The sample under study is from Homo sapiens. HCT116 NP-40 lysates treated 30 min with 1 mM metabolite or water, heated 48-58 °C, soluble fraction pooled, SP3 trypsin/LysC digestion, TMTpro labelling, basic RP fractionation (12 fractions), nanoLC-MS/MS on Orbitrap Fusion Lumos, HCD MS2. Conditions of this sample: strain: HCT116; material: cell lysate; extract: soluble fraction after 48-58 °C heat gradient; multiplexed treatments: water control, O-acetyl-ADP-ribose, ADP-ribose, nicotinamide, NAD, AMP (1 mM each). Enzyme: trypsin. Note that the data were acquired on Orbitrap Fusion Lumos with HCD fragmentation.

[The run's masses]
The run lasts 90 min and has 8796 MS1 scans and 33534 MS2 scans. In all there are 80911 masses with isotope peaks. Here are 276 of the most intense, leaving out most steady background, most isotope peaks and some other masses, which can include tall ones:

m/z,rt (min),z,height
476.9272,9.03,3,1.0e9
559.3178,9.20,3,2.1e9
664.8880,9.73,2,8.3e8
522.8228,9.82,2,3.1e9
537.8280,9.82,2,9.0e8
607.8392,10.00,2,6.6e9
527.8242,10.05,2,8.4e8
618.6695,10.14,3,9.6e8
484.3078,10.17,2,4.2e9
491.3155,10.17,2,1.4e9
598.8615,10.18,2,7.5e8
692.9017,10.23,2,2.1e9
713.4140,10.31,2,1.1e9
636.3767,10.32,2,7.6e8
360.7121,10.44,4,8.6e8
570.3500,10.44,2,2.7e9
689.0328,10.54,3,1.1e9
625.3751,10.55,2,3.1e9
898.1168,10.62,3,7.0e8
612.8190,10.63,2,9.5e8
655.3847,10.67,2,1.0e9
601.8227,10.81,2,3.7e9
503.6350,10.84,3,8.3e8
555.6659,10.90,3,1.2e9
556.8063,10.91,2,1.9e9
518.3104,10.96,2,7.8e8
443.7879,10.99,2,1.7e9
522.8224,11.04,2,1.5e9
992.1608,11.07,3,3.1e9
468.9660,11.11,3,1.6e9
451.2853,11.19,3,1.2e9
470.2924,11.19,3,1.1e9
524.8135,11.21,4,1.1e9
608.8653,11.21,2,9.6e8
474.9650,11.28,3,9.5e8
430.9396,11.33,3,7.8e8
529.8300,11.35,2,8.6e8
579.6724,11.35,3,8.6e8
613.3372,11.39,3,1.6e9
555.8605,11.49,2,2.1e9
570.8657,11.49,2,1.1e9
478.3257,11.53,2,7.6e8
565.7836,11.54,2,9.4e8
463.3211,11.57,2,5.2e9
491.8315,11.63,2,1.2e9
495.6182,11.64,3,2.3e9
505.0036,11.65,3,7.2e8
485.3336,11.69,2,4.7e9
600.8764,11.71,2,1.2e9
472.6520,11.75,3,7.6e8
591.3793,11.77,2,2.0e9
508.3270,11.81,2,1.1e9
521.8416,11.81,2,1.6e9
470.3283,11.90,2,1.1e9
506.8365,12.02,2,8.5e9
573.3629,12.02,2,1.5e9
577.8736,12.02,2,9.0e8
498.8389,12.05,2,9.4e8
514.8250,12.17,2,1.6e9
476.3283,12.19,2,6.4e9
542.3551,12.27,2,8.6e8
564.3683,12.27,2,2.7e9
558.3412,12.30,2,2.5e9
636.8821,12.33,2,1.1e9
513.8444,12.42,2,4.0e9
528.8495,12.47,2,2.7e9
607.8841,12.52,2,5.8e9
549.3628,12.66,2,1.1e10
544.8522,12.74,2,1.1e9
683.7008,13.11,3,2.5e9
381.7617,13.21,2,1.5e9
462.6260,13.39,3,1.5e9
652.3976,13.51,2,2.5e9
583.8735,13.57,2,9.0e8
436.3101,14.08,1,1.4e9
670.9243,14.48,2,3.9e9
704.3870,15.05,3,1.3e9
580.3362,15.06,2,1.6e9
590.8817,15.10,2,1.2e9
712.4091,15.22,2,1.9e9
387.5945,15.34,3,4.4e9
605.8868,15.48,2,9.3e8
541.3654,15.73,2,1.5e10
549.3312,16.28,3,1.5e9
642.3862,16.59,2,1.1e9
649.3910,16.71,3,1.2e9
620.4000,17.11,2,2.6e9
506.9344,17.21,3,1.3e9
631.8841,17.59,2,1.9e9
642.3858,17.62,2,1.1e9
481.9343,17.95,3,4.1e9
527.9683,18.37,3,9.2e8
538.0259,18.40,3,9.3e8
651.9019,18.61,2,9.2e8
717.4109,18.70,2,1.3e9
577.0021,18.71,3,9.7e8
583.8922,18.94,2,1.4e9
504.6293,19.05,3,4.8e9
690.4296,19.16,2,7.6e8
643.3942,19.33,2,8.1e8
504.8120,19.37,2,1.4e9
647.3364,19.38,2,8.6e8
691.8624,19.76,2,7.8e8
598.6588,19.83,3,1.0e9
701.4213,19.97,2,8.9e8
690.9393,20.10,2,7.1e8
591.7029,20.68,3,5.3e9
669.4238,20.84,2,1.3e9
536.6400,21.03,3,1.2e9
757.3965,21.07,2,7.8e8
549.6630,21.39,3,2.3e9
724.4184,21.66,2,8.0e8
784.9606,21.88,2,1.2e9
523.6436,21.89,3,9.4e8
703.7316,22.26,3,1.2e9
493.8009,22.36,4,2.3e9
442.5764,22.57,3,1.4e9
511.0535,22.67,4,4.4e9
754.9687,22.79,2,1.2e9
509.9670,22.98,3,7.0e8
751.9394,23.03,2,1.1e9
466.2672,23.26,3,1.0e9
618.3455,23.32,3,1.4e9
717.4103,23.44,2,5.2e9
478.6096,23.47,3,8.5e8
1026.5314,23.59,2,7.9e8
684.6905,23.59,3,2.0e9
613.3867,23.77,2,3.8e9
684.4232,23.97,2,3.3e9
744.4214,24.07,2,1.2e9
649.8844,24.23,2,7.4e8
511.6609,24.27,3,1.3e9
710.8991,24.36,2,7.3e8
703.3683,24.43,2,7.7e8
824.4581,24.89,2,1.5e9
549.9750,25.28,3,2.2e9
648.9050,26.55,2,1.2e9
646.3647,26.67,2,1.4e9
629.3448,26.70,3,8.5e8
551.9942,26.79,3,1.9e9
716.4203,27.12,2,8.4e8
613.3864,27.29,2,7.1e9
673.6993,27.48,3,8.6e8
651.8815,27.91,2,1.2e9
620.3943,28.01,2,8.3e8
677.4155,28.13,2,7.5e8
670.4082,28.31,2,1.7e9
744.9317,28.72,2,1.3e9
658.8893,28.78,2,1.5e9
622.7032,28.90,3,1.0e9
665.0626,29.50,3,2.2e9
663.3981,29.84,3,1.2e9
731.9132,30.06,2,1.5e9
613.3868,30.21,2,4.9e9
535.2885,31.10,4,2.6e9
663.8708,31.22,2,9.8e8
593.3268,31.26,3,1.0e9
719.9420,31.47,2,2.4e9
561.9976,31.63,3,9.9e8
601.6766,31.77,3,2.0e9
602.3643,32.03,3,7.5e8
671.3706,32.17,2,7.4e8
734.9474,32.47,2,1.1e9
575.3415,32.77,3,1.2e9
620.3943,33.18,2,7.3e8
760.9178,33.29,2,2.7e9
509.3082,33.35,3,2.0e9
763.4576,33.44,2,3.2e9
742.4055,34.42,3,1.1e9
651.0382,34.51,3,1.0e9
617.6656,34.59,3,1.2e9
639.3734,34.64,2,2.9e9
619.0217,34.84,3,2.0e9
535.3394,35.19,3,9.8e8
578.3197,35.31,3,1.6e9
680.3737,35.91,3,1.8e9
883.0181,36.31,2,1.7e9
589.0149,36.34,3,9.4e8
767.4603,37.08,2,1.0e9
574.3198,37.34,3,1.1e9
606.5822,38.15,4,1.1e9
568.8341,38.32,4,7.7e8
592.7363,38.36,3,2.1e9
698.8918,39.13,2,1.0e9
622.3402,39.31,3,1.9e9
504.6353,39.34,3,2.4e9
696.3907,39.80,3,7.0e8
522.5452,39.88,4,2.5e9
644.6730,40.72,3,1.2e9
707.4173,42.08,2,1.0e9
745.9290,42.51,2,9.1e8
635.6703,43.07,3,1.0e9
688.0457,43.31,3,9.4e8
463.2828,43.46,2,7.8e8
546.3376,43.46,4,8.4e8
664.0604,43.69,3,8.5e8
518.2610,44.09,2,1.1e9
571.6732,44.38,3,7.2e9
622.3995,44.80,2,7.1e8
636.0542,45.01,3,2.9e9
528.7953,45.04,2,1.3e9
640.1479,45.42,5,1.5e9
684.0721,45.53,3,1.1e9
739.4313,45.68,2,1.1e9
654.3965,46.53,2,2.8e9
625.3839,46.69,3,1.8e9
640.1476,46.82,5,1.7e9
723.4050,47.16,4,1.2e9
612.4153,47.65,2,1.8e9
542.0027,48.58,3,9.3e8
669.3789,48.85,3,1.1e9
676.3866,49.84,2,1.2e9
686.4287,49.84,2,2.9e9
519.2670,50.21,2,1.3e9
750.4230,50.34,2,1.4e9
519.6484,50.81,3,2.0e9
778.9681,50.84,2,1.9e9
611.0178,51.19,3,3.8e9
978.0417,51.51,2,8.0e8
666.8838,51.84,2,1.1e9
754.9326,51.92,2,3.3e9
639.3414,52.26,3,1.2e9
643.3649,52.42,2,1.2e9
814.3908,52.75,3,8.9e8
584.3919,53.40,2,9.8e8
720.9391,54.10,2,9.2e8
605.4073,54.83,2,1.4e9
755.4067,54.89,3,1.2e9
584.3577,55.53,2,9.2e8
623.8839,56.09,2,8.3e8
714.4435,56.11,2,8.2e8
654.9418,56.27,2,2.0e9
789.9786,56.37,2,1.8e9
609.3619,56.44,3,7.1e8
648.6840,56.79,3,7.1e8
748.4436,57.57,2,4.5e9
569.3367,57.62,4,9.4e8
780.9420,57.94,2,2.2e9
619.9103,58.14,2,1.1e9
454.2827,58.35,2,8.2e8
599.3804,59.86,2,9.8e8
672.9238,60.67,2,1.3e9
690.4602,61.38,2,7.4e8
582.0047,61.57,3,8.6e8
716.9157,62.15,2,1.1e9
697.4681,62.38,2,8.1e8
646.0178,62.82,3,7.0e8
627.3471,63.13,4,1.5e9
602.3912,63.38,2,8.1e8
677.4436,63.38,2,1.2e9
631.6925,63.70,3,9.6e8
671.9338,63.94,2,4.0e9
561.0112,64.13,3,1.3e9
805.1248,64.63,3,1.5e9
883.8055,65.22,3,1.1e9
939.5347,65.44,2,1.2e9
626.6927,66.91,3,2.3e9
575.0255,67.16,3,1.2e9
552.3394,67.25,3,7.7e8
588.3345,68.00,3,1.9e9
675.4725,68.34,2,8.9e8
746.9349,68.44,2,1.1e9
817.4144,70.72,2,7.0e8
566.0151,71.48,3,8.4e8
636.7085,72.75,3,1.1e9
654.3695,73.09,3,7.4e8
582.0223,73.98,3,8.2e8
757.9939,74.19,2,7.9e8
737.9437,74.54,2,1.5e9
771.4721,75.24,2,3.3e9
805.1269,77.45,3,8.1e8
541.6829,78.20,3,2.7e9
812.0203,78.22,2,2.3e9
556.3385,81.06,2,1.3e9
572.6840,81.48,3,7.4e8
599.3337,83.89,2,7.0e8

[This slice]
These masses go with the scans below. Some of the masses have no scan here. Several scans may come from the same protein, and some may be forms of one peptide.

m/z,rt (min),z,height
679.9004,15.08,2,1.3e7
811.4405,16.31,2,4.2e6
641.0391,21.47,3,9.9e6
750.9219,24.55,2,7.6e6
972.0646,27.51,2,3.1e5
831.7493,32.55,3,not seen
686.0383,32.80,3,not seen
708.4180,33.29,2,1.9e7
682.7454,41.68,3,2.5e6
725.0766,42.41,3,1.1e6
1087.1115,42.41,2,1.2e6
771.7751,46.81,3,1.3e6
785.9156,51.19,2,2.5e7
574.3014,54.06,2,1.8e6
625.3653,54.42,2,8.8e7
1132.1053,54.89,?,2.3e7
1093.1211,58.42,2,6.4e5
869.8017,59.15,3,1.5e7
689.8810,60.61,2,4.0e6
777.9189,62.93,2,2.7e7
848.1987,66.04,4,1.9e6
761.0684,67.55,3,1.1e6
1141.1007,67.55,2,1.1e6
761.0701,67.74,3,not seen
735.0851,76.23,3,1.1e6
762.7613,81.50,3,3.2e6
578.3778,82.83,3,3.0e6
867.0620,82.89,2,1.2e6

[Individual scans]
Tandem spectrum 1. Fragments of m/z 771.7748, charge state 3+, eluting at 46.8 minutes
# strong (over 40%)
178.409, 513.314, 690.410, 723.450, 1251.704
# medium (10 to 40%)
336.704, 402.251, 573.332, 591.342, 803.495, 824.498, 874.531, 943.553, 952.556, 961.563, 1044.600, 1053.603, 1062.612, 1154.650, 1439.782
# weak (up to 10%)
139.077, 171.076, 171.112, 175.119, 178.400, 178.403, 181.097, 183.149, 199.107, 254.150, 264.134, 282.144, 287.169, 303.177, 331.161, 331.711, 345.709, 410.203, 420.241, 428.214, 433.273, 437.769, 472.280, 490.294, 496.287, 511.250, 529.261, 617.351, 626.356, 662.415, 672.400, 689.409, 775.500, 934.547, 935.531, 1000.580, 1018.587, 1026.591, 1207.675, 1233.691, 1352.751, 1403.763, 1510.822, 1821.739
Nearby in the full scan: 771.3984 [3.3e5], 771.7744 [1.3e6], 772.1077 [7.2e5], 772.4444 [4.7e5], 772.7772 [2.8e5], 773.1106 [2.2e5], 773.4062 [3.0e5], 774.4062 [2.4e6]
Matched peaks: y1 +R = 175.119, y2 +Q = 303.177, y4 +PL = 513.314, y6 +PI = 723.450, y7 +T = 824.498, y8 +Q = 952.556, y9 +T = 1053.603, y10 +T = 1154.650, y11 +P = 1251.704, y11^2 = 626.356, y12 +T = 1352.751, y13 +S = 1439.782, y14 +A = 1510.822, b1 +(+304.21)-Q = 433.273, b2 +G = 490.294, b3 +T = 591.342, b4 +V = 690.410, b5 +I = 803.495, b6 +A = 874.531, b7 +S = 961.563, b8 +T = 1062.612, y4-17 = 496.287, y8-18 = 934.547, y8-17 = 935.531, y11-18 = 1233.691, y11-18^2 = 617.351, b2-18 = 472.280, b3-18 = 573.332, b4-18 = 672.400, b7-18 = 943.553, b8-18 = 1044.600, a4 = 662.415, a5 = 775.500, internal TP-28 = 171.112, internal TP-18 = 181.097, internal TP = 199.107, internal TTQ = 331.161, internal PTTQ = 428.214, internal PTTQT = 529.261
Putative peptide: (+304.21)-QGTVIASTPTTQTPIPLQR
Reliability: 0.99
Protein: Mannose-6-phosphate isomerase (MPI, P34949)

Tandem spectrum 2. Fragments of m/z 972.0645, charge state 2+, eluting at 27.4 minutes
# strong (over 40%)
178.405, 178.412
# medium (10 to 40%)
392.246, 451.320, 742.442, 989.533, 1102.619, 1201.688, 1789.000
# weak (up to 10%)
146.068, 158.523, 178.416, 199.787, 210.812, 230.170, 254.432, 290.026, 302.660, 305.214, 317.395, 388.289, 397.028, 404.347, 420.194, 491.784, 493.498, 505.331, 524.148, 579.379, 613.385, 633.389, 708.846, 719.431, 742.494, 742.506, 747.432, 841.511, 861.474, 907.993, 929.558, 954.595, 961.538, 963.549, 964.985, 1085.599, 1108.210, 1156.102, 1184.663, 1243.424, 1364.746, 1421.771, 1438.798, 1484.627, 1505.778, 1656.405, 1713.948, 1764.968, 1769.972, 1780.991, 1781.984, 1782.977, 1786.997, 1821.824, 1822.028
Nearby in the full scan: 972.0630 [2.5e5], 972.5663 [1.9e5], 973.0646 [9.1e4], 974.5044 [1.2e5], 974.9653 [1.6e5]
Matched peaks: y1 +K(+304.21) = 451.320, y2 +Q = 579.379, y3 +Y = 742.442, y4 +V = 841.511, y5 +L = 954.595, y9 = 1438.798, b1 +(+304.21)-S = 392.246, b2 +I = 505.331, b3 +Q = 633.389, b4 +N = 747.432, b5 +N = 861.474, b6 +Q = 989.533, b7 +L = 1102.619, b8 +V = 1201.688, b9 +Y = 1364.746, y9-17 = 1421.771, b7-17 = 1085.599, b8-17 = 1184.663, a6 = 961.538, p-17^2 = 963.549, intact tag = 305.214
Putative peptide: (+304.21)-SIQNNQLVYQK(+304.21)
Reliability: 0.99
Protein: Arf-GAP with coiled-coil, ANK repeat and PH domain-containing protein 2 (ACAP2, Q15057)

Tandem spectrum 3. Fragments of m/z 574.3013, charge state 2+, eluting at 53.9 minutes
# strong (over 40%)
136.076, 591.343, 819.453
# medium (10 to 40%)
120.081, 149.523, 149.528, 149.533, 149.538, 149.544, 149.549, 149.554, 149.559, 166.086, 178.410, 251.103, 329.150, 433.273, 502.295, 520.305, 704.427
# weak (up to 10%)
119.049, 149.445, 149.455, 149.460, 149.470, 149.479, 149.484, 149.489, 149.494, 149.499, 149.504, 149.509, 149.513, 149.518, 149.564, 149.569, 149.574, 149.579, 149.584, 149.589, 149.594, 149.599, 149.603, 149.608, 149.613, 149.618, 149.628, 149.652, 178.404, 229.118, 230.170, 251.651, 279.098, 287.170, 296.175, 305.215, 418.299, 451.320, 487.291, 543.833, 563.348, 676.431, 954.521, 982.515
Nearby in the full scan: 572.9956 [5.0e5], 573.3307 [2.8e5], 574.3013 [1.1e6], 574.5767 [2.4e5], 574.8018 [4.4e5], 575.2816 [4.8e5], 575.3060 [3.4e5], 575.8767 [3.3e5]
Matched peaks: y1 +F = 166.086, y2 +Y = 329.150, b1 +(+304.21)-Q = 433.273, b2 +S = 520.305, b3 +A = 591.343, b4 +L = 704.427, b5 +D = 819.453, b6 +Y = 982.515, b2-18 = 502.295, a3 = 563.348, a4 = 676.431, a6 = 954.521, internal LD = 229.118, internal DY-28 = 251.103, internal DY = 279.098, imm(F) = 120.081, imm(Y) = 136.076, intact tag = 305.215
Putative peptide: (+304.21)-QSALDYF
Reliability: 0.98
Protein: Opioid growth factor receptor (OGFR, Q9NZT2)

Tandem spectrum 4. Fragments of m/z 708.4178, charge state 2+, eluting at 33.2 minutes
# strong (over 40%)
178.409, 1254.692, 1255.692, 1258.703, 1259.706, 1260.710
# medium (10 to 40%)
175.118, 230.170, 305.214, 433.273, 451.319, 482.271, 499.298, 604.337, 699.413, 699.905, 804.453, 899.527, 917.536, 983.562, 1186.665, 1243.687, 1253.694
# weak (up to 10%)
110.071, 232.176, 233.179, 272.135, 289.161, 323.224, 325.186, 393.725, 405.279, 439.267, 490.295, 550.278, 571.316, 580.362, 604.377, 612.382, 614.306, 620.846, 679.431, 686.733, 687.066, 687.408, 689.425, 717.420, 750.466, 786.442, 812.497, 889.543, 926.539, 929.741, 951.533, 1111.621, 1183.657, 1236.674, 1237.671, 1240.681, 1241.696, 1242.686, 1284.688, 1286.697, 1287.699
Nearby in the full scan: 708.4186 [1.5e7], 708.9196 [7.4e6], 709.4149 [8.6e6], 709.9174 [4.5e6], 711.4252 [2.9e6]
Matched peaks: y1 +R = 175.118, y2 +N = 289.161, y4 +PL = 499.298, y5 +L = 612.382, y6 +S = 699.413, y7 +L = 812.497, y8 +N = 926.539, y9 +G = 983.562, b1 +(+304.21)-Q = 433.273, b2 +G = 490.295, b3 +N = 604.337, b4 +L = 717.420, b5 +S = 804.453, b6 +L = 917.536, y2-17 = 272.135, y4-17 = 482.271, b5-18 = 786.442, b6-18 = 899.527, a1 = 405.279, a4 = 689.425, a6 = 889.543, p-17^2 = 699.905, internal PLN = 325.186, intact tag = 305.214
Putative peptide: (+304.21)-QGNLSLPLNR
Reliability: 0.99
Protein: NAD kinase 2, mitochondrial (NADK2, Q4G0N4)

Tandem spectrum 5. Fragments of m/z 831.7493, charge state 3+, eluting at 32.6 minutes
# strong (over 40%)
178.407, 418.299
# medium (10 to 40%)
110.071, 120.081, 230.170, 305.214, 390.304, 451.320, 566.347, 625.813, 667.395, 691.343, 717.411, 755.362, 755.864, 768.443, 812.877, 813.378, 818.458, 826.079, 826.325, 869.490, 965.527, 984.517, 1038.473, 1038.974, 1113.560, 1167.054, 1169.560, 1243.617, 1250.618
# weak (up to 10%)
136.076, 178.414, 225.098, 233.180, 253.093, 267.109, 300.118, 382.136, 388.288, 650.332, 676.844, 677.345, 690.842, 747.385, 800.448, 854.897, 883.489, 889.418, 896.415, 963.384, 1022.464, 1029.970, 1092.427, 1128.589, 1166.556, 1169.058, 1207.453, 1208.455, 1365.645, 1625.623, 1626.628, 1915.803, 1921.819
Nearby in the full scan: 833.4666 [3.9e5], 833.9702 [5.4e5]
Matched peaks: y1 +K(+304.21) = 451.320, y2 +D = 566.347, y3 +T = 667.395, y4 +T = 768.443, y5 +T = 869.490, y6 +D = 984.517, y7 +E = 1113.560, y8 +H = 1250.618, y8^2 = 625.813, y9 +D = 1365.645, y15^2 = 1038.473, b1 +(+304.21)-I = 418.299, b4 +PSD = 717.411, b5 +T = 818.458, b6 +F = 965.527, b7 +Y = 1128.589, b8 +D = 1243.617, b9^2 +H = 690.842, b10^2 +E = 755.362, b11^2 +D = 812.877, b5-18 = 800.448, a1 = 390.304, p-17^3 = 826.079, internal DH-28 = 225.098, internal DH = 253.093, internal HE = 267.109, internal PSD = 300.118, internal DHE = 382.136, imm(H) = 110.071, imm(F) = 120.081, imm(Y) = 136.076, intact tag = 305.214, b9^2 13C = 691.343, b10^2 13C = 755.864, b11^2 13C = 813.378, y15^2 13C = 1038.974
Putative peptide: (+304.21)-IPSDTFYDHEDTTTDK(+304.21)
Reliability: 0.99
Protein: Dystroglycan 1 (DAG1, Q14118)

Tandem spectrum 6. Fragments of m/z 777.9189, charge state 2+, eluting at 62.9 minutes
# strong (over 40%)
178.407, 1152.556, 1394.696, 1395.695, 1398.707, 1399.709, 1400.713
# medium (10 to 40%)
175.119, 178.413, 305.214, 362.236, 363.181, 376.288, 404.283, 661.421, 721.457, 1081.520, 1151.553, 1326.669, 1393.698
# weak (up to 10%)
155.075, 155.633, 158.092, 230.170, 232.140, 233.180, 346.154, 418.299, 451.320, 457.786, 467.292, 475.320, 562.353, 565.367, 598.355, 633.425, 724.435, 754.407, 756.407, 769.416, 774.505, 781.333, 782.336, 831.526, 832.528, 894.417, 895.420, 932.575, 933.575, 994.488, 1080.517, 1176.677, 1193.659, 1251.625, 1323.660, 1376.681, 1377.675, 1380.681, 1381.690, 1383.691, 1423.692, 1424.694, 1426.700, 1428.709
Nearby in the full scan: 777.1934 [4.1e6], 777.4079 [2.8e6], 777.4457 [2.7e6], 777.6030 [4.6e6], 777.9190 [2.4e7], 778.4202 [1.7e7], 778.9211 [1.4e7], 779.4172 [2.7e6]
Matched peaks: y1 +R = 175.119, y2 +G = 232.140, y3 +M = 363.181, y7 = 781.333, y8 +L = 894.417, y10 +SV = 1080.517, y11 +A = 1151.553, b1 +(+304.21)-V = 404.283, b2 +A = 475.320, b3 +S = 562.353, b4 +V = 661.421, b5 +L = 774.505, b6 +G = 831.526, b7 +T = 932.575, y1-17 = 158.092, y3-17 = 346.154, a1 = 376.288, a4 = 633.425, intact tag = 305.214
Putative peptide: (+304.21)-VASVLGTMEMGR
Reliability: 0.99
Protein: Aflatoxin B1 aldehyde reductase member 2 (AKR7A2, O43488)

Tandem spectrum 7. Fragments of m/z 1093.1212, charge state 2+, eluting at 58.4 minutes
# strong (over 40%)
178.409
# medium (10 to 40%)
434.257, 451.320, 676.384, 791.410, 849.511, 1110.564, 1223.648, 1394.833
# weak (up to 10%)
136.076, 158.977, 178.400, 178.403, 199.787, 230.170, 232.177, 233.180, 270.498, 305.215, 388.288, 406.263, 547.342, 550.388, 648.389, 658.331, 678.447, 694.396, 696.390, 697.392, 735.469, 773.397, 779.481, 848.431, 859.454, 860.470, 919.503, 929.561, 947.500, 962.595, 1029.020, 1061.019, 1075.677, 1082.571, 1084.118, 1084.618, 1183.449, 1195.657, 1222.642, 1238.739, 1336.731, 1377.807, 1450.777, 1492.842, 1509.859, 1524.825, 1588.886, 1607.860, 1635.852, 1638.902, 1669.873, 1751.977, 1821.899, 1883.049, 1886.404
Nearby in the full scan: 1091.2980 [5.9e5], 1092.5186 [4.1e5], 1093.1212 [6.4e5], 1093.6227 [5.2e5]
Matched peaks: y1 +K(+304.21) = 451.320, y2 +V = 550.388, y3 +Q = 678.447, y4 +G = 735.469, y5 +N = 849.511, y6 +I = 962.595, y7 +L = 1075.677, y8 +Y = 1238.739, y10 +GV = 1394.833, y11 +N(+0.98) = 1509.859, y12 +E = 1638.902, y13 +I = 1751.977, b1 +(+304.21)-E = 434.257, b2 +I = 547.342, b3 +E = 676.384, b4 +N(+0.98) = 791.410, b5 +G = 848.431, b6 +V = 947.500, b7 +Y = 1110.564, b8 +L = 1223.648, b9 +I = 1336.731, b10 +N = 1450.777, b12 +GQ = 1635.852, y10-17 = 1377.807, y11-17 = 1492.842, b4-18 = 773.397, a1 = 406.263, a3 = 648.389, a6 = 919.503, a7 = 1082.571, a8 = 1195.657, a12 = 1607.860, p-18^2 = 1084.118, p-17^2 = 1084.618, imm(Y) = 136.076, intact tag = 305.215
Putative peptide: (+304.21)-EIEN(+0.98)GVYLINGQVK(+304.21)
Reliability: 0.99
Protein: Protein odr-4 homolog (ODR4, Q5SWX8)

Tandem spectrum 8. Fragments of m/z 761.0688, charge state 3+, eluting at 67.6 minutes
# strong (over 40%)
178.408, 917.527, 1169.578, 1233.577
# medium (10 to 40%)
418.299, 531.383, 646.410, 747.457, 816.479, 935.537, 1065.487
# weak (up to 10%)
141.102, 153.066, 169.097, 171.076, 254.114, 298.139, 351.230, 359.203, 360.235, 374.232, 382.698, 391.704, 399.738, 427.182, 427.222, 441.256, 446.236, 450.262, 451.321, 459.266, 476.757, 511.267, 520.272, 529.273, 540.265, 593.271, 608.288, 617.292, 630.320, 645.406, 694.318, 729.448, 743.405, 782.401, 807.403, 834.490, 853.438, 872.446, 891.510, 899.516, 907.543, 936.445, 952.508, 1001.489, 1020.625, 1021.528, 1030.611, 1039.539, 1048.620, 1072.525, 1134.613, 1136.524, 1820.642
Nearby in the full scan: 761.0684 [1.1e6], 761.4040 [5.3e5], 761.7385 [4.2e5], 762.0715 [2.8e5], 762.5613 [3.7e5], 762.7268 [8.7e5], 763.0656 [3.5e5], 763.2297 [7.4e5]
Matched peaks: y3 +PSR = 359.203, y4 +S = 446.236, y5 +M(+15.99) = 593.271, y6 +T = 694.318, y7 +L = 807.403, y8 +E = 936.445, y9 +E = 1065.487, y10 +A = 1136.524, y11 +P = 1233.577, y11^2 = 617.292, b1 +(+304.21)-L = 418.299, b2 +L = 531.383, b3 +D = 646.410, b4 +T = 747.457, b5 +S = 834.490, b6 +T = 935.537, b7 +I = 1048.620, y5-64 = 529.273, y6-64 = 630.320, y7-64 = 743.405, y8-64 = 872.446, y9-64 = 1001.489, y10-64 = 1072.525, y11-64 = 1169.578, y11-18^2 = 608.288, b4-18 = 729.448, b5-18 = 816.479, b6-18 = 917.527, b7-18 = 1030.611, a6 = 907.543, a7 = 1020.625, internal PA-28 = 141.102, internal PA = 169.097, internal PAE = 298.139, internal PAEE = 427.182, internal PAEEL = 540.265
Putative peptide: (+304.21)-LLDTSTIPAEELTM(+15.99)SPSR
Reliability: 0.99
Protein: STE20-related kinase adapter protein alpha (STRADA, Q7RTN6)

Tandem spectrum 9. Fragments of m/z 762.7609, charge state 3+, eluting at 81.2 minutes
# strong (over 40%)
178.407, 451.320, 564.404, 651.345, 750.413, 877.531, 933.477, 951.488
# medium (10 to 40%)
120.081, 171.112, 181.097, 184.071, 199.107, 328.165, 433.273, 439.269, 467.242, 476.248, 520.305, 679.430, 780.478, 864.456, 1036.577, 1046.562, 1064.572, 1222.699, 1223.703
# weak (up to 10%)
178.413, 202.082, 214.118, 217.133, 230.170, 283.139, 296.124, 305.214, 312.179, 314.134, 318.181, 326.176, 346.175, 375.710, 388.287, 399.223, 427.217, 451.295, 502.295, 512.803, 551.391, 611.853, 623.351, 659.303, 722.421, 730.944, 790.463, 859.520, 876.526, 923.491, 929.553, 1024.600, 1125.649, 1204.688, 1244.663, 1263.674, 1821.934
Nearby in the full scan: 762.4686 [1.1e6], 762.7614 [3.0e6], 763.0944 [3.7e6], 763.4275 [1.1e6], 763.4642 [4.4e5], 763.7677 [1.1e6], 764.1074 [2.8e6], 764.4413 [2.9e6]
Matched peaks: y1 +K(+304.21) = 451.320, y2 +I = 564.404, y3 +D = 679.430, y4 +T = 780.478, y5 +P = 877.531, y5^2 = 439.269, y6 +F = 1024.600, y6^2 = 512.803, y7 +T = 1125.649, y8 +P = 1222.699, y8^2 = 611.853, b1 +(+304.21)-Q = 433.273, b2 +S = 520.305, b3 +M = 651.345, b4 +V = 750.413, b5 +N = 864.456, b6 +S = 951.488, b7 +L = 1064.572, y5-18 = 859.520, y8-18 = 1204.688, b2-18 = 502.295, b6-18 = 933.477, b7-18 = 1046.562, b9-18 = 1244.663, a3 = 623.351, a4 = 722.421, a6 = 923.491, a7 = 1036.577, internal PT-28 = 171.112, internal PT-18 = 181.097, internal NS-18 = 184.071, internal PT = 199.107, internal NS = 202.082, internal VN = 214.118, internal PTD-18 = 296.124, internal PTD = 314.134, internal PTF-18 = 328.165, internal PTF = 346.175, internal SLPT = 399.223, internal PTDI = 427.217, internal PTFPTD = 659.303, imm(F) = 120.081, intact tag = 305.214, y8 13C = 1223.703
Putative peptide: (+304.21)-QSMVNSLPTFPTDIK(+304.21)
Reliability: 0.99
Protein: CREB-binding protein (CREBBP, Q92793)

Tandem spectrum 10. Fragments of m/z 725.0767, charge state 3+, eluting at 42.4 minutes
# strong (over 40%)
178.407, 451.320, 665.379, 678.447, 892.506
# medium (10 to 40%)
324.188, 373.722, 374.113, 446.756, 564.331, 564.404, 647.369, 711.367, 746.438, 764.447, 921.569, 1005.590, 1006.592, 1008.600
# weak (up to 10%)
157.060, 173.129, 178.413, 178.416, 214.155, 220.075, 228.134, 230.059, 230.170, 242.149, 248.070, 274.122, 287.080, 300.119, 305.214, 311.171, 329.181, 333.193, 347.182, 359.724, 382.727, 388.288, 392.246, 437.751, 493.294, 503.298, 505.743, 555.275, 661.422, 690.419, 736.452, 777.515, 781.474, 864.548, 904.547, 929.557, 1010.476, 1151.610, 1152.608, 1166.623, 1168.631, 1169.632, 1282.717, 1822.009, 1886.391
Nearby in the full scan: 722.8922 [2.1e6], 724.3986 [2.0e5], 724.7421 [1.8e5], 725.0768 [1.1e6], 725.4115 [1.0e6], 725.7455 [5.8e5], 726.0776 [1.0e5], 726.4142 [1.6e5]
Matched peaks: y1 +K(+304.21) = 451.320, y2 +L = 564.404, y3 +N = 678.447, y4 +V = 777.515, y5 +S = 864.548, y6 +G = 921.569, y7 +S = 1008.600, y8 +C(+57.02) = 1168.631, b1 +(+304.21)-S = 392.246, b2 +T = 493.294, b3 +A = 564.331, b4 +T = 665.379, b5 +V = 764.447, b6 +Q = 892.506, b7 +I = 1005.590, y3-17 = 661.422, y6-17 = 904.547, y8-17 = 1151.610, b4-18 = 647.369, b5-18 = 746.438, a5 = 736.452, internal QI-28 = 214.155, internal C(+57.02)S-28 = 220.075, internal VQ = 228.134, internal C(+57.02)S-18 = 230.059, internal QI = 242.149, internal C(+57.02)S = 248.070, internal IC(+57.02) = 274.122, internal TVQ-18 = 311.171, internal TVQ = 329.181, intact tag = 305.214, b7 13C = 1006.592, y8 13C = 1169.632
Putative peptide: (+304.21)-STATVQIC(+57.02)SGSVNLK(+304.21)
Reliability: 0.99
Protein: Protein odr-4 homolog (ODR4, Q5SWX8)

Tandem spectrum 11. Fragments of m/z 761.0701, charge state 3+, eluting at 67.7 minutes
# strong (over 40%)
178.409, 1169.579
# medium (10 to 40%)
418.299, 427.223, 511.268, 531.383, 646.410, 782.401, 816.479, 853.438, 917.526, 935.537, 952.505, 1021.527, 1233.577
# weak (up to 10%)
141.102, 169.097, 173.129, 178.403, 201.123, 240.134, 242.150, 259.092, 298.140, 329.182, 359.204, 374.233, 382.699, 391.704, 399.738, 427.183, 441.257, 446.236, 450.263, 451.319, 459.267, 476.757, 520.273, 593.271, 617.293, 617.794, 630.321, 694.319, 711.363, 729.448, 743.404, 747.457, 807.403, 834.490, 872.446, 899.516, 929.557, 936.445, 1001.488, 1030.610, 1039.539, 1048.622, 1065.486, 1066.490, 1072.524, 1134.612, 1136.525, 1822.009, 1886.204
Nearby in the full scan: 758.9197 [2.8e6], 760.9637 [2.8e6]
Same precursor as scan 8 and at about the same time. The peaks in common include scan 8's y5, y6, y7, y8, y9, y10, y11 and y11^2.
Matched peaks: y3 +PSR = 359.204, y4 +S = 446.236, y5 +M(+15.99) = 593.271, y6 +T = 694.319, y7 +L = 807.403, y8 +E = 936.445, y9 +E = 1065.486, y10 +A = 1136.525, y11 +P = 1233.577, y11^2 = 617.293, b1 +(+304.21)-L = 418.299, b2 +L = 531.383, b3 +D = 646.410, b4 +T = 747.457, b5 +S = 834.490, b6 +T = 935.537, b7 +I = 1048.622, y6-64 = 630.321, y7-64 = 743.404, y8-64 = 872.446, y9-64 = 1001.488, y10-64 = 1072.524, y11-64 = 1169.579, b4-18 = 729.448, b5-18 = 816.479, b6-18 = 917.526, b7-18 = 1030.610, internal PAE = 298.140, internal PAEE = 427.183, y11^2 13C = 617.794, y9 13C = 1066.490
Putative peptide: (+304.21)-LLDTSTIPAEELTM(+15.99)SPSR
Reliability: 0.99
Protein: STE20-related kinase adapter protein alpha (STRADA, Q7RTN6)

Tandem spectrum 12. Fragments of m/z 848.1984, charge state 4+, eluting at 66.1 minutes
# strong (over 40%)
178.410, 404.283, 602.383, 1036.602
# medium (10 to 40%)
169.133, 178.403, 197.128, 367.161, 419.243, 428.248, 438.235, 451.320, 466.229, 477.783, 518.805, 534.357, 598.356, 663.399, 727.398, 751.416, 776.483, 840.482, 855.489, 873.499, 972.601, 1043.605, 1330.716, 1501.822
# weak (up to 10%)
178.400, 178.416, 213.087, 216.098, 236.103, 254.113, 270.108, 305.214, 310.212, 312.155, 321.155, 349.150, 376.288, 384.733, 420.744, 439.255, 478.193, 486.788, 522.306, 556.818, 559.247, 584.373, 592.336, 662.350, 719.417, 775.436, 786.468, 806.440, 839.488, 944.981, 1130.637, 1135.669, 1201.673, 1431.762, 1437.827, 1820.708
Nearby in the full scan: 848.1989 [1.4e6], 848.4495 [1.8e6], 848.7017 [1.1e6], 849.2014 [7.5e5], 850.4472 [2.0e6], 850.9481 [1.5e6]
Matched peaks: y1 +K(+304.21) = 451.320, y2 +M(+15.99) = 598.356, y3 +E = 727.398, y4 +L = 840.482, y4^2 = 420.744, y6 +PV = 1036.602, y6^2 = 518.805, y7 +V = 1135.669, y11 = 1501.822, y11^2 = 751.416, b1 +(+304.21)-V = 404.283, b3 +PT = 602.383, b5 +PS = 786.468, b6 +S = 873.499, b8 +VA = 1043.605, b9 +S = 1130.637, b10 +A = 1201.673, b11 +E = 1330.716, b12 +T = 1431.762, y2-64 = 534.357, y3-64 = 663.399, y4-64 = 776.483, y6-64 = 972.601, y11-64 = 1437.827, y11-64^2 = 719.417, y12-18^2 = 806.440, b3-18 = 584.373, b6-18 = 855.489, a1 = 376.288, internal VP-28 = 169.133, internal VP = 197.128, internal PD = 213.087, internal TN = 216.098, internal GPD = 270.108, internal PVL = 310.212, internal PDV = 312.155, internal PGPD = 367.161, internal PVLE = 439.255, internal PGPDV = 466.229, intact tag = 305.214
Putative peptide: (+304.21)-VPTPSSVASAETNSQQPGPDVPVLEM(+15.99)K(+304.21)
Reliability: 0.99
Protein: CREB-binding protein (CREBBP, Q92793)

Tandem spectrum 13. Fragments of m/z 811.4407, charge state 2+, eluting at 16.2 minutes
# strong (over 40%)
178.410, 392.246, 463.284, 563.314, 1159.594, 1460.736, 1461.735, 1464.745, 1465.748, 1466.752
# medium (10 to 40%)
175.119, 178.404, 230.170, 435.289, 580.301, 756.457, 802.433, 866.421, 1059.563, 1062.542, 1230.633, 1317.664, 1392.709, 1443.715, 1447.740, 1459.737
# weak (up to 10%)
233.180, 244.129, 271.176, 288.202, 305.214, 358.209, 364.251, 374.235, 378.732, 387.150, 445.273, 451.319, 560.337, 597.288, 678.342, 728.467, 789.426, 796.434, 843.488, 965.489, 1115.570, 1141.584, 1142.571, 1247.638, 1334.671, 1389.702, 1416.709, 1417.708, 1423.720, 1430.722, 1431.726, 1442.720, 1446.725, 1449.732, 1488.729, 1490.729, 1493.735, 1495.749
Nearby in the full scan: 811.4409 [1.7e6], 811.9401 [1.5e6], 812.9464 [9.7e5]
Matched peaks: y1 +R = 175.119, y2 +L = 288.202, y5 +TSS = 563.314, y6 +D = 678.342, y8 +ST = 866.421, y9 +V = 965.489, y10 +P = 1062.542, y11 +P = 1159.594, y11^2 = 580.301, y12 +A = 1230.633, b1 +(+304.21)-S = 392.246, b2 +A = 463.284, b3 +P = 560.337, b5 +PV = 756.457, b6 +S = 843.488, b8 +TD = 1059.563, b10 +TS = 1247.638, b11 +S = 1334.671, y2-17 = 271.176, y3-17 = 358.209, y11-18 = 1141.584, y11-17 = 1142.571, b2-18 = 445.273, a1 = 364.251, a2 = 435.289, a5 = 728.467, p-18^2 = 802.433, internal PPVSTD = 597.288, intact tag = 305.214
Putative peptide: (+304.21)-SAPPVSTDTSSLR
Reliability: 0.99
Protein: WAS/WASL-interacting protein family member 3 (WIPF3, A6NGB9)

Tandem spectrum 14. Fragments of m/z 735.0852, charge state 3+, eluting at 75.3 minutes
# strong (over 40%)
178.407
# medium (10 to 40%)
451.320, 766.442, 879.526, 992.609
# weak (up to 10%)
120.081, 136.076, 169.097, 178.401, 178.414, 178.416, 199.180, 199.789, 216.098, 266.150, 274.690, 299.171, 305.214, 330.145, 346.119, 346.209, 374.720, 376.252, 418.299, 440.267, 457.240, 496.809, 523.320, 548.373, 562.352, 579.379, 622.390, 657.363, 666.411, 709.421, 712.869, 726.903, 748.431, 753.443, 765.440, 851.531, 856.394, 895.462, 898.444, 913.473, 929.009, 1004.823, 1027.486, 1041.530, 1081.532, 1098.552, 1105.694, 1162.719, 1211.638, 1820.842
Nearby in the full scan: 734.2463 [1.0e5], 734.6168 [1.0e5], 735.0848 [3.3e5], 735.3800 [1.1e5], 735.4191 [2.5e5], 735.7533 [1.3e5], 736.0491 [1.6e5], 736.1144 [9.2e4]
Matched peaks: y1 +K(+304.21) = 451.320, y2 +Q = 579.379, y3 +S = 666.411, y4 +S = 753.443, y5 +C(+57.02) = 913.473, y5^2 = 457.240, y6 +Q = 1041.530, y7 +G = 1098.552, y8 +I = 1211.638, b1 +(+304.21)-A = 376.252, b2 +F = 523.320, b3 +V = 622.390, b4 +S = 709.421, b5 +G = 766.442, b6 +L = 879.526, b7 +L = 992.609, b8 +I = 1105.694, b9 +G = 1162.719, y2-17 = 562.352, y5-18 = 895.462, y7-17 = 1081.532, b5-18 = 748.431, a6 = 851.531, internal SQ = 216.098, internal IGQ = 299.171, internal GQC(+57.02) = 346.119, imm(F) = 120.081, intact tag = 305.214
Putative peptide: (+304.21)-AFVSGLLIGQC(+57.02)SSQK(+304.21)
Reliability: 0.99
Protein: Protein odr-4 homolog (ODR4, Q5SWX8)

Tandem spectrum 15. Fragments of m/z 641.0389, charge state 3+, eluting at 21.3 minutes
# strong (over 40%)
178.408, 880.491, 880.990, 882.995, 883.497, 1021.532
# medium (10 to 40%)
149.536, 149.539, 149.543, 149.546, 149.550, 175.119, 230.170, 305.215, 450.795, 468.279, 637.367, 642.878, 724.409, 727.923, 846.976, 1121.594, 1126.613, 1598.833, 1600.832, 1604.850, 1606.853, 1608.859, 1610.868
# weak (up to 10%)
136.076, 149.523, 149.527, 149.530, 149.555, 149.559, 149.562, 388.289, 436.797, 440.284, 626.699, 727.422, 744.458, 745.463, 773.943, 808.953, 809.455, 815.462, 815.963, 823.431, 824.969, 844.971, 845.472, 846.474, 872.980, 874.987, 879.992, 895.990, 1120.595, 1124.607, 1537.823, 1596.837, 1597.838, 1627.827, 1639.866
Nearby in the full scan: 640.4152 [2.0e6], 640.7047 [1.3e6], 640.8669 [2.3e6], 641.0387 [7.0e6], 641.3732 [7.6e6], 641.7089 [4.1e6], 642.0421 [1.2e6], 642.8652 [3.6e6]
Matched peaks: y1 +R = 175.119, y5 = 637.367, y7 +GE = 823.431, y9 +PT = 1021.532, y10^2 +K(+304.21) = 727.422, b1 +(+304.21)-Y = 468.279, b2^2 +K(+304.21) = 450.795, b6^2 = 642.878, b7^2 +Y = 724.409, b8^2 +V = 773.943, b9-18^2 = 815.462, a1 = 440.284, imm(Y) = 136.076, intact tag = 305.215, y10^2 13C = 727.923, b9-18^2 13C = 815.963
Putative peptide: (+304.21)-YK(+304.21)PTGEYVTVR
Reliability: 0.99
Protein: STE20-related kinase adapter protein alpha (STRADA, Q7RTN6)

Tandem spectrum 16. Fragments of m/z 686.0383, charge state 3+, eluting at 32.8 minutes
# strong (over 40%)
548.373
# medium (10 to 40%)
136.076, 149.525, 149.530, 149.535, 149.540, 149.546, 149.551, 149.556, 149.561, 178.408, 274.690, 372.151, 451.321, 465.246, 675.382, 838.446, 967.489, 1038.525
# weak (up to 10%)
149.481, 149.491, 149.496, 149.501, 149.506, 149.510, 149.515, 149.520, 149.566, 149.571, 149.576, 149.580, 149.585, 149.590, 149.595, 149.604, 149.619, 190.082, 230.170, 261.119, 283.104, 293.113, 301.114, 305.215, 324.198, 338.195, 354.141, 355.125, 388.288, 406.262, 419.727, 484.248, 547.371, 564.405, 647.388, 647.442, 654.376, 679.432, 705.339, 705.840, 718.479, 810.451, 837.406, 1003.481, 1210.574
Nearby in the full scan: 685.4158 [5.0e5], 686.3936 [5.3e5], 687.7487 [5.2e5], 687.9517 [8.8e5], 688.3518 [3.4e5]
Matched peaks: y1 +K(+304.21) = 451.321, y2 +P = 548.373, y2^2 = 274.690, y3 +V = 647.442, y4 +A = 718.479, b1 +(+304.21)-C(+57.02) = 465.246, b3 +PL = 675.382, b4 +Y = 838.446, b5 +E = 967.489, b6 +A = 1038.525, b8 +N(+0.98)G = 1210.574, a3 = 647.388, a4 = 810.451, internal YE = 293.113, internal N(+0.98)GQ = 301.114, internal AN(+0.98)GQ = 372.151, imm(Y) = 136.076, intact tag = 305.215
Putative peptide: (+304.21)-C(+57.02)PLYEAN(+0.98)GQAVPK(+304.21)
Reliability: 0.95
Protein: Lysine-specific histone demethylase 1A (KDM1A, O60341)

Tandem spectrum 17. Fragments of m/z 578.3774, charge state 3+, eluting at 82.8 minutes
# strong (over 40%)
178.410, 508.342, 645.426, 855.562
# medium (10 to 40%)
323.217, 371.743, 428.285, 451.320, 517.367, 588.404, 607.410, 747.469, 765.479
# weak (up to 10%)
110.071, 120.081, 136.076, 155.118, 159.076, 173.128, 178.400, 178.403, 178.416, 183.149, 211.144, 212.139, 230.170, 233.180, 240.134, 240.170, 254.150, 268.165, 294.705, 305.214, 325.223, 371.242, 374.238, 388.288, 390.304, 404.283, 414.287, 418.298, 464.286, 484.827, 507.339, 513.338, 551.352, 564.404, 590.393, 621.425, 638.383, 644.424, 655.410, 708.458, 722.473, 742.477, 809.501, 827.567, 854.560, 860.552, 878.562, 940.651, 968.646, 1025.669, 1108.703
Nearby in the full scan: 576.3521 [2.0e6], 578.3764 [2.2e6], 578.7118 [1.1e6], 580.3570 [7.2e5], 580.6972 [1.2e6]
Matched peaks: y1 +K(+304.21) = 451.320, y2 +G = 508.342, y3 +V = 607.410, y4 +T = 708.458, y5 +G = 765.479, y6 +L = 878.562, b1 +(+304.21)-L = 418.298, b2 +V = 517.367, b3 +A = 588.404, b4 +G = 645.426, b5 +P = 742.477, b6 +L = 855.562, b7 +L = 968.646, b8 +G = 1025.669, y5-18 = 747.469, y5-18^2 = 374.238, y6-18 = 860.552, b9-18 = 1108.703, a1 = 390.304, a6 = 827.567, a7 = 940.651, internal GT = 159.076, internal PL-28 = 183.149, internal PL = 211.144, internal GPL = 268.165, intact tag = 305.214
Putative peptide: (+304.21)-LVAGPLLGTVGK(+304.21)
Reliability: 0.99
Protein: Protein capicua homolog (CIC, Q96RK0)

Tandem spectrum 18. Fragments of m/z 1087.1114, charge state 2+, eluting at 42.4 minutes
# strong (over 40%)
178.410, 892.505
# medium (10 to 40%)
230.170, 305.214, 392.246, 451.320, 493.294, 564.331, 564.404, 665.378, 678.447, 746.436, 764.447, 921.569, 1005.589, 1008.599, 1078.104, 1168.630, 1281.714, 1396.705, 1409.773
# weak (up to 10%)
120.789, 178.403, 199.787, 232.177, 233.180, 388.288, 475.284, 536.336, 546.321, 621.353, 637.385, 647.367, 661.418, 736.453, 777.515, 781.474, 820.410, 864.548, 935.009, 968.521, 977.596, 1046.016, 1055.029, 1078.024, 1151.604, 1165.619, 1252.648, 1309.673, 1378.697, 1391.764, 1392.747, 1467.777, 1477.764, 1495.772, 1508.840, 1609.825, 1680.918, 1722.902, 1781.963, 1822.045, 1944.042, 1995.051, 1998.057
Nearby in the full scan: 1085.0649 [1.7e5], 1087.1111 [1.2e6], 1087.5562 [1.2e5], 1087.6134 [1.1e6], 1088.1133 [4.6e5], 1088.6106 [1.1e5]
The same neutral mass as scan 10, at another charge and at about the same time. The peaks in common include scan 10's y1, y2, y3, y4, y5, y6, y7 and y8.
Matched peaks: y1 +K(+304.21) = 451.320, y2 +L = 564.404, y3 +N = 678.447, y4 +V = 777.515, y5 +S = 864.548, y6 +G = 921.569, y7 +S = 1008.599, y8 +C(+57.02) = 1168.630, y9 +I = 1281.714, y10 +Q = 1409.773, y11 +V = 1508.840, y13 +AT = 1680.918, y14 +T = 1781.963, b1 +(+304.21)-S = 392.246, b2 +T = 493.294, b3 +A = 564.331, b4 +T = 665.378, b5 +V = 764.447, b6 +Q = 892.505, b7 +I = 1005.589, b8 +C(+57.02) = 1165.619, b9 +S = 1252.648, b10 +G = 1309.673, b11 +S = 1396.705, b12 +V = 1495.772, b13 +N = 1609.825, b14 +L = 1722.902, y3-17 = 661.418, y8-17 = 1151.604, y10-18 = 1391.764, y10-17 = 1392.747, b2-18 = 475.284, b3-18 = 546.321, b4-18 = 647.367, b5-18 = 746.436, b11-18 = 1378.697, b12-18 = 1477.764, a3 = 536.336, a4 = 637.385, a5 = 736.453, a7 = 977.596, a12 = 1467.777, p-18^2 = 1078.104, intact tag = 305.214
Putative peptide: (+304.21)-STATVQIC(+57.02)SGSVNLK(+304.21)
Reliability: 0.99
Protein: Protein odr-4 homolog (ODR4, Q5SWX8)

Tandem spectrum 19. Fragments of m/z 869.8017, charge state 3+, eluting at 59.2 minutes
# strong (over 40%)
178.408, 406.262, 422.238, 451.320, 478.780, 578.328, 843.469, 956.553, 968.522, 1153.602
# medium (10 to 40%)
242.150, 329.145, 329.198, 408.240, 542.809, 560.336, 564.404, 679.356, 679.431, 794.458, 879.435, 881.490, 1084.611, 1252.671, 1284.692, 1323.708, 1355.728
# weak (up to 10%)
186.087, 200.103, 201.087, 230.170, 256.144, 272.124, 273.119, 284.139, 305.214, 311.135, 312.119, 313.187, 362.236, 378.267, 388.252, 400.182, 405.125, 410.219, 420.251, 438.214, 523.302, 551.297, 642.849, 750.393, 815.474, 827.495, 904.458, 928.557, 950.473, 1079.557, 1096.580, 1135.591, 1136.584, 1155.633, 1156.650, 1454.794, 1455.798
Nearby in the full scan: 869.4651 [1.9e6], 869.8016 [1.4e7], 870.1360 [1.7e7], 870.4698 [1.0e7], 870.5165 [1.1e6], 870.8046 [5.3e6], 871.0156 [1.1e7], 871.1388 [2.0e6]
Matched peaks: y1 +K(+304.21) = 451.320, y2 +I = 564.404, y3 +D = 679.431, y4 +D = 794.458, y5 +S = 881.490, y6 +S = 968.522, y7 +Q = 1096.580, y8 +G = 1153.602, y9 +V = 1252.671, y10 +A = 1323.708, b1 +(+304.21)-T = 406.262, b3 +PG = 560.336, b5 +PW = 843.469, b6 +L = 956.553, b7 +Q = 1084.611, b9 +AE = 1284.692, b10 +A = 1355.728, b11 +V = 1454.794, y7-17 = 1079.557, y8-18 = 1135.591, y8-17 = 1136.584, a1 = 378.267, a5 = 815.474, a6 = 928.557, internal GQ = 186.087, internal QA = 200.103, internal AE = 201.087, internal LQ = 242.150, internal PW-28 = 256.144, internal AEA = 272.124, internal GQS = 273.119, internal PW = 284.139, internal QAE-18 = 311.135, internal LQA = 313.187, internal QAE = 329.145, internal QAEA = 400.182, internal SSDD = 405.125, internal PGPW = 438.214, internal PGPWL = 551.297, internal PGPWLQ = 679.356, intact tag = 305.214, b11 13C = 1455.798
Putative peptide: (+304.21)-TPGPWLQAEAVGQSSDDIK(+304.21)
Reliability: 0.99
Protein: WAS/WASL-interacting protein family member 3 (WIPF3, A6NGB9)

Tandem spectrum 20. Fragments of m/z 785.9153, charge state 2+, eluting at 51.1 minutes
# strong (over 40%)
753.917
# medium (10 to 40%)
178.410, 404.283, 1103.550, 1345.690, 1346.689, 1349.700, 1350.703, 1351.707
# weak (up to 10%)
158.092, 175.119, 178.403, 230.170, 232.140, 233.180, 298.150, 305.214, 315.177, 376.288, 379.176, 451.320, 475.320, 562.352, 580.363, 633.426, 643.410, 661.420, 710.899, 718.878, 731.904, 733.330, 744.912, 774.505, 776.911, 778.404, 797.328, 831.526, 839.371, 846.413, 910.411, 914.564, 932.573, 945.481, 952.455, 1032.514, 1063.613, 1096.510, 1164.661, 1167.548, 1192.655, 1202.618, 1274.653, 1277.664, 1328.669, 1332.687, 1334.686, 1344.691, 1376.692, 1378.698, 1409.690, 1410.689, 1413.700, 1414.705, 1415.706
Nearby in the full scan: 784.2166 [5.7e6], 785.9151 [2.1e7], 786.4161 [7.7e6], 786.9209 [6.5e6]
Relative to scan 6, this peptide measures about 15.99 Da heavier. Recurring here: that scan's b2, b3, b4, b5, b6, b7, y1 and y2. Shifted by that mass: that scan's y3 to 379.176, y7 to 797.328, y8 to 910.411, y10 to 1096.510, y11 to 1167.548.
Matched peaks: y1 +R = 175.119, y2 +G = 232.140, y3 +M(+15.99) = 379.176, y7 = 797.328, y8 +L = 910.411, y10 +SV = 1096.510, y11 +A = 1167.548, b1 +(+304.21)-V = 404.283, b2 +A = 475.320, b3 +S = 562.352, b4 +V = 661.420, b5 +L = 774.505, b6 +G = 831.526, b7 +T = 932.573, b8 +M = 1063.613, b9 +E = 1192.655, y1-17 = 158.092, y3-64 = 315.177, y7-64 = 733.330, y8-64 = 846.413, y9-64 = 945.481, y10-64 = 1032.514, y11-64 = 1103.550, b4-18 = 643.410, b7-18 = 914.564, b11-18 = 1378.698, a1 = 376.288, a4 = 633.426, a9 = 1164.661, p-64^2 = 753.917, p-18^2 = 776.911, intact tag = 305.214
Putative peptide: (+304.21)-VASVLGTMEM(+15.99)GR
Reliability: 0.99
Protein: Aflatoxin B1 aldehyde reductase member 2 (AKR7A2, O43488)

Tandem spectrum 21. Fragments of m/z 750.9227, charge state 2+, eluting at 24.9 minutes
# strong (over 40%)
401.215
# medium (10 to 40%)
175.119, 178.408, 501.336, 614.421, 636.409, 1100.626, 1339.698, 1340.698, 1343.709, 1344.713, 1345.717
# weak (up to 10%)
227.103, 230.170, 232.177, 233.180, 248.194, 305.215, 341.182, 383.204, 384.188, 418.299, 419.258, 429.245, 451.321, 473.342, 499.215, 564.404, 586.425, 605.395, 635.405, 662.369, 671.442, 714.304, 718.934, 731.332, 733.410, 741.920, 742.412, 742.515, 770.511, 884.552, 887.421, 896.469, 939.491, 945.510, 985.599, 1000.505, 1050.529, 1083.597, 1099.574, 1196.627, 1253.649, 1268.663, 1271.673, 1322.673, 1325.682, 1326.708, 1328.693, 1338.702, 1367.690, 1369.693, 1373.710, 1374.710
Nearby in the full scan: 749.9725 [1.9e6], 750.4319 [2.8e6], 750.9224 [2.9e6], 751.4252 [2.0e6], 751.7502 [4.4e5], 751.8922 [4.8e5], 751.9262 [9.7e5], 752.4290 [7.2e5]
Matched peaks: y1 +R = 175.119, y3 +PE = 401.215, y6 +NTD = 731.332, y8 +GV = 887.421, y9 +I = 1000.505, y10 +V = 1099.574, b2 +(+304.21)-PV = 501.336, b3 +I = 614.421, b4 +G = 671.442, b5 +V = 770.511, b6 +N = 884.552, b7 +T = 985.599, b8 +D = 1100.626, y3-18 = 383.204, y3-17 = 384.188, y4-17 = 499.215, y6-17 = 714.304, b8-17 = 1083.597, a2 = 473.342, a3 = 586.425, a5 = 742.515, p-18^2 = 741.920, p-17^2 = 742.412, internal PE = 227.103, intact tag = 305.215
Putative peptide: (+304.21)-PVIGVNTDPER
Reliability: 0.99
Protein: NAD kinase 2, mitochondrial (NADK2, Q4G0N4)

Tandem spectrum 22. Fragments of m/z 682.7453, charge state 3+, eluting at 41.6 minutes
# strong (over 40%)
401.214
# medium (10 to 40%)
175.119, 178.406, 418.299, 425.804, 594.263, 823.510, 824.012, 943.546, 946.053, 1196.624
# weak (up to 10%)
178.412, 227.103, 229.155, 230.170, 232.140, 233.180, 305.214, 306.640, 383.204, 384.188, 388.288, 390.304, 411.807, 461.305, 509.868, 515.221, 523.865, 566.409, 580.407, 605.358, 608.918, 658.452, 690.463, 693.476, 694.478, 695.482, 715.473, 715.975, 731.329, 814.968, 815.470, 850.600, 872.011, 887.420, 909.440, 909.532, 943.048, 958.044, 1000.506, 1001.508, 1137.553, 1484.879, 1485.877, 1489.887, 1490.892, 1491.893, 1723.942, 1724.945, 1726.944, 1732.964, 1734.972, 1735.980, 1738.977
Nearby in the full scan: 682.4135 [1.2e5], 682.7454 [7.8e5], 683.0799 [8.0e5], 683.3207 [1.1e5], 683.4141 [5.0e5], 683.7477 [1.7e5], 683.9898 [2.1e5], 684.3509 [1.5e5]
Against scan 21, this peptide measures about 545.38 Da heavier. Shared peaks include scan 21's y1, y3, y6, y8 and y9.
Matched peaks: y1 +R = 175.119, y3 +PE = 401.214, y6 +NTD = 731.329, y8 +GV = 887.420, y9 +I = 1000.506, y11 +PV = 1196.624, y12^2 +K(+304.21) = 814.968, b1 +(+304.21)-L = 418.299, b2 +K(+304.21) = 850.600, b2^2 = 425.804, b4^2 +PV = 523.865, b5^2 +I = 580.407, b6^2 +G = 608.918, b7^2 +V = 658.452, b8^2 +N = 715.473, b10^2 +TD = 823.510, y3-18 = 383.204, y3-17 = 384.188, a1 = 390.304, internal PE = 227.103, intact tag = 305.214, b8^2 13C = 715.975, b10^2 13C = 824.012, y9 13C = 1001.508
Putative peptide: (+304.21)-LK(+304.21)PVIGVNTDPER
Reliability: 0.99
Protein: NAD kinase 2, mitochondrial (NADK2, Q4G0N4)

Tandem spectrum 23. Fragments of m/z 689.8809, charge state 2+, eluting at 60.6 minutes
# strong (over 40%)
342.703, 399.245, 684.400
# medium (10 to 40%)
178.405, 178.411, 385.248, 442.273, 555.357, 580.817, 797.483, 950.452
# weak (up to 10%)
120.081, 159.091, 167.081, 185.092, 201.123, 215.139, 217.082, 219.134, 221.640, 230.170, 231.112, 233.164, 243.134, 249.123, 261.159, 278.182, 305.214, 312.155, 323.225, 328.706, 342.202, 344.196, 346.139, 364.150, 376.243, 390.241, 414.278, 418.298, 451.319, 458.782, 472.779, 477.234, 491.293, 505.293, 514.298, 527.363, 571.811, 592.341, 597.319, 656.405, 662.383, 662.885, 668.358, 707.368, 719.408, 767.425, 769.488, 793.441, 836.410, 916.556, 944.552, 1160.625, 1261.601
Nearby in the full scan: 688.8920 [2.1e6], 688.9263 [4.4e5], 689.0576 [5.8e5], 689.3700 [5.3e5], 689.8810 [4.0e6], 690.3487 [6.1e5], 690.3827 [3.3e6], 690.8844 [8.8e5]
Matched peaks: y2 +LS = 219.134, b1 +(+304.21)-H = 442.273, b2 +I = 555.357, b3 +E = 684.400, b4 +I = 797.483, b4^2 = 399.245, b5 +F = 944.552, b5^2 = 472.779, b7 +TD = 1160.625, b7^2 = 580.817, y2-18 = 201.123, b4-18^2 = 390.241, b6-18^2 = 514.298, b7-18^2 = 571.811, a1 = 414.278, a2 = 527.363, a3 = 656.405, a4 = 769.488, a5 = 916.556, internal IE-28 = 215.139, internal TD = 217.082, internal FT-18 = 231.112, internal IF-28 = 233.164, internal IE = 243.134, internal FT = 249.123, internal IF = 261.159, internal FTD-18 = 346.139, internal FTD = 364.150, internal IFTD = 477.234, imm(F) = 120.081, intact tag = 305.214
Putative peptide: (+304.21)-HIEIFTDLS
Reliability: 0.98
Protein: X-ray repair cross-complementing protein 5 (XRCC5, P13010)

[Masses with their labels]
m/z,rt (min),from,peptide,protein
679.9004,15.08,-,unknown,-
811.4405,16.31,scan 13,(+304.21)-SAPPVSTDTSSLR,WIPF3
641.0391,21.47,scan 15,(+304.21)-YK(+304.21)PTGEYVTVR,STRADA
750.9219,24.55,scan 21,(+304.21)-PVIGVNTDPER,NADK2
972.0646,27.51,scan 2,(+304.21)-SIQNNQLVYQK(+304.21),ACAP2
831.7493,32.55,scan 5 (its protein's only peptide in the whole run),(+304.21)-IPSDTFYDHEDTTTDK(+304.21),DAG1 (rests on one peptide)
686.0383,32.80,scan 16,(+304.21)-C(+57.02)PLYEAN(+0.98)GQAVPK(+304.21),KDM1A
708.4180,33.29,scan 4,(+304.21)-QGNLSLPLNR,NADK2
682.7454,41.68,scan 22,(+304.21)-LK(+304.21)PVIGVNTDPER,NADK2
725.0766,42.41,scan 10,(+304.21)-STATVQIC(+57.02)SGSVNLK(+304.21),ODR4
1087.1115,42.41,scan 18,(+304.21)-STATVQIC(+57.02)SGSVNLK(+304.21),ODR4
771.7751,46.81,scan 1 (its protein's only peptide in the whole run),(+304.21)-QGTVIASTPTTQTPIPLQR,MPI (rests on one peptide)
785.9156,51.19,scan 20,(+304.21)-VASVLGTMEM(+15.99)GR,AKR7A2
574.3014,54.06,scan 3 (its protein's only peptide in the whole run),(+304.21)-QSALDYF,OGFR (rests on one peptide)
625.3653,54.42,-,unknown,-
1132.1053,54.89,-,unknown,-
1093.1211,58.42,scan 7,(+304.21)-EIEN(+0.98)GVYLINGQVK(+304.21),ODR4
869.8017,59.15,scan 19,(+304.21)-TPGPWLQAEAVGQSSDDIK(+304.21),WIPF3
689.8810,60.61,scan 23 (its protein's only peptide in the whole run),(+304.21)-HIEIFTDLS,XRCC5 (rests on one peptide)
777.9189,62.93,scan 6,(+304.21)-VASVLGTMEMGR,AKR7A2
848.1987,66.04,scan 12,(+304.21)-VPTPSSVASAETNSQQPGPDVPVLEM(+15.99)K(+304.21),CREBBP
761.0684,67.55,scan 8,(+304.21)-LLDTSTIPAEELTM(+15.99)SPSR,STRADA
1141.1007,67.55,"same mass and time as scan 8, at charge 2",(+304.21)-LLDTSTIPAEELTM(+15.99)SPSR,STRADA
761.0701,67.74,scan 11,(+304.21)-LLDTSTIPAEELTM(+15.99)SPSR,STRADA
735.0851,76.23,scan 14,(+304.21)-AFVSGLLIGQC(+57.02)SSQK(+304.21),ODR4
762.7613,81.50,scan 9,(+304.21)-QSMVNSLPTFPTDIK(+304.21),CREBBP
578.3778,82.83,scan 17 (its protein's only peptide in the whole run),(+304.21)-LVAGPLLGTVGK(+304.21),CIC (rests on one peptide)
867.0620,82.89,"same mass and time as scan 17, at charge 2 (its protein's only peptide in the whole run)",(+304.21)-LVAGPLLGTVGK(+304.21),CIC (rests on one peptide)

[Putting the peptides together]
- Scans 4, 21 and 22: 3 peptides of NAD kinase 2, mitochondrial (NADK2, Q4G0N4). These scans cover residues 175-187 and 341-350 of its 442 residues.
- Scans 7, 10, 14 and 18: 3 peptides of Protein odr-4 homolog (ODR4, Q5SWX8). These scans cover residues 24-38, 214-227 and 268-282 of its 454 residues.
- Scans 8, 11 and 15: 2 peptides of STE20-related kinase adapter protein alpha (STRADA, Q7RTN6). These scans cover residues 90-100 and 299-316 of its 431 residues.
- Scans 9 and 12: 2 peptides of CREB-binding protein (CREBBP, Q92793). These scans cover residues 301-315 and 972-998 of its 2442 residues.
- Scans 13 and 19: 2 peptides of WAS/WASL-interacting protein family member 3 (WIPF3, A6NGB9). These scans cover residues 27-39 and 453-471 of its 483 residues.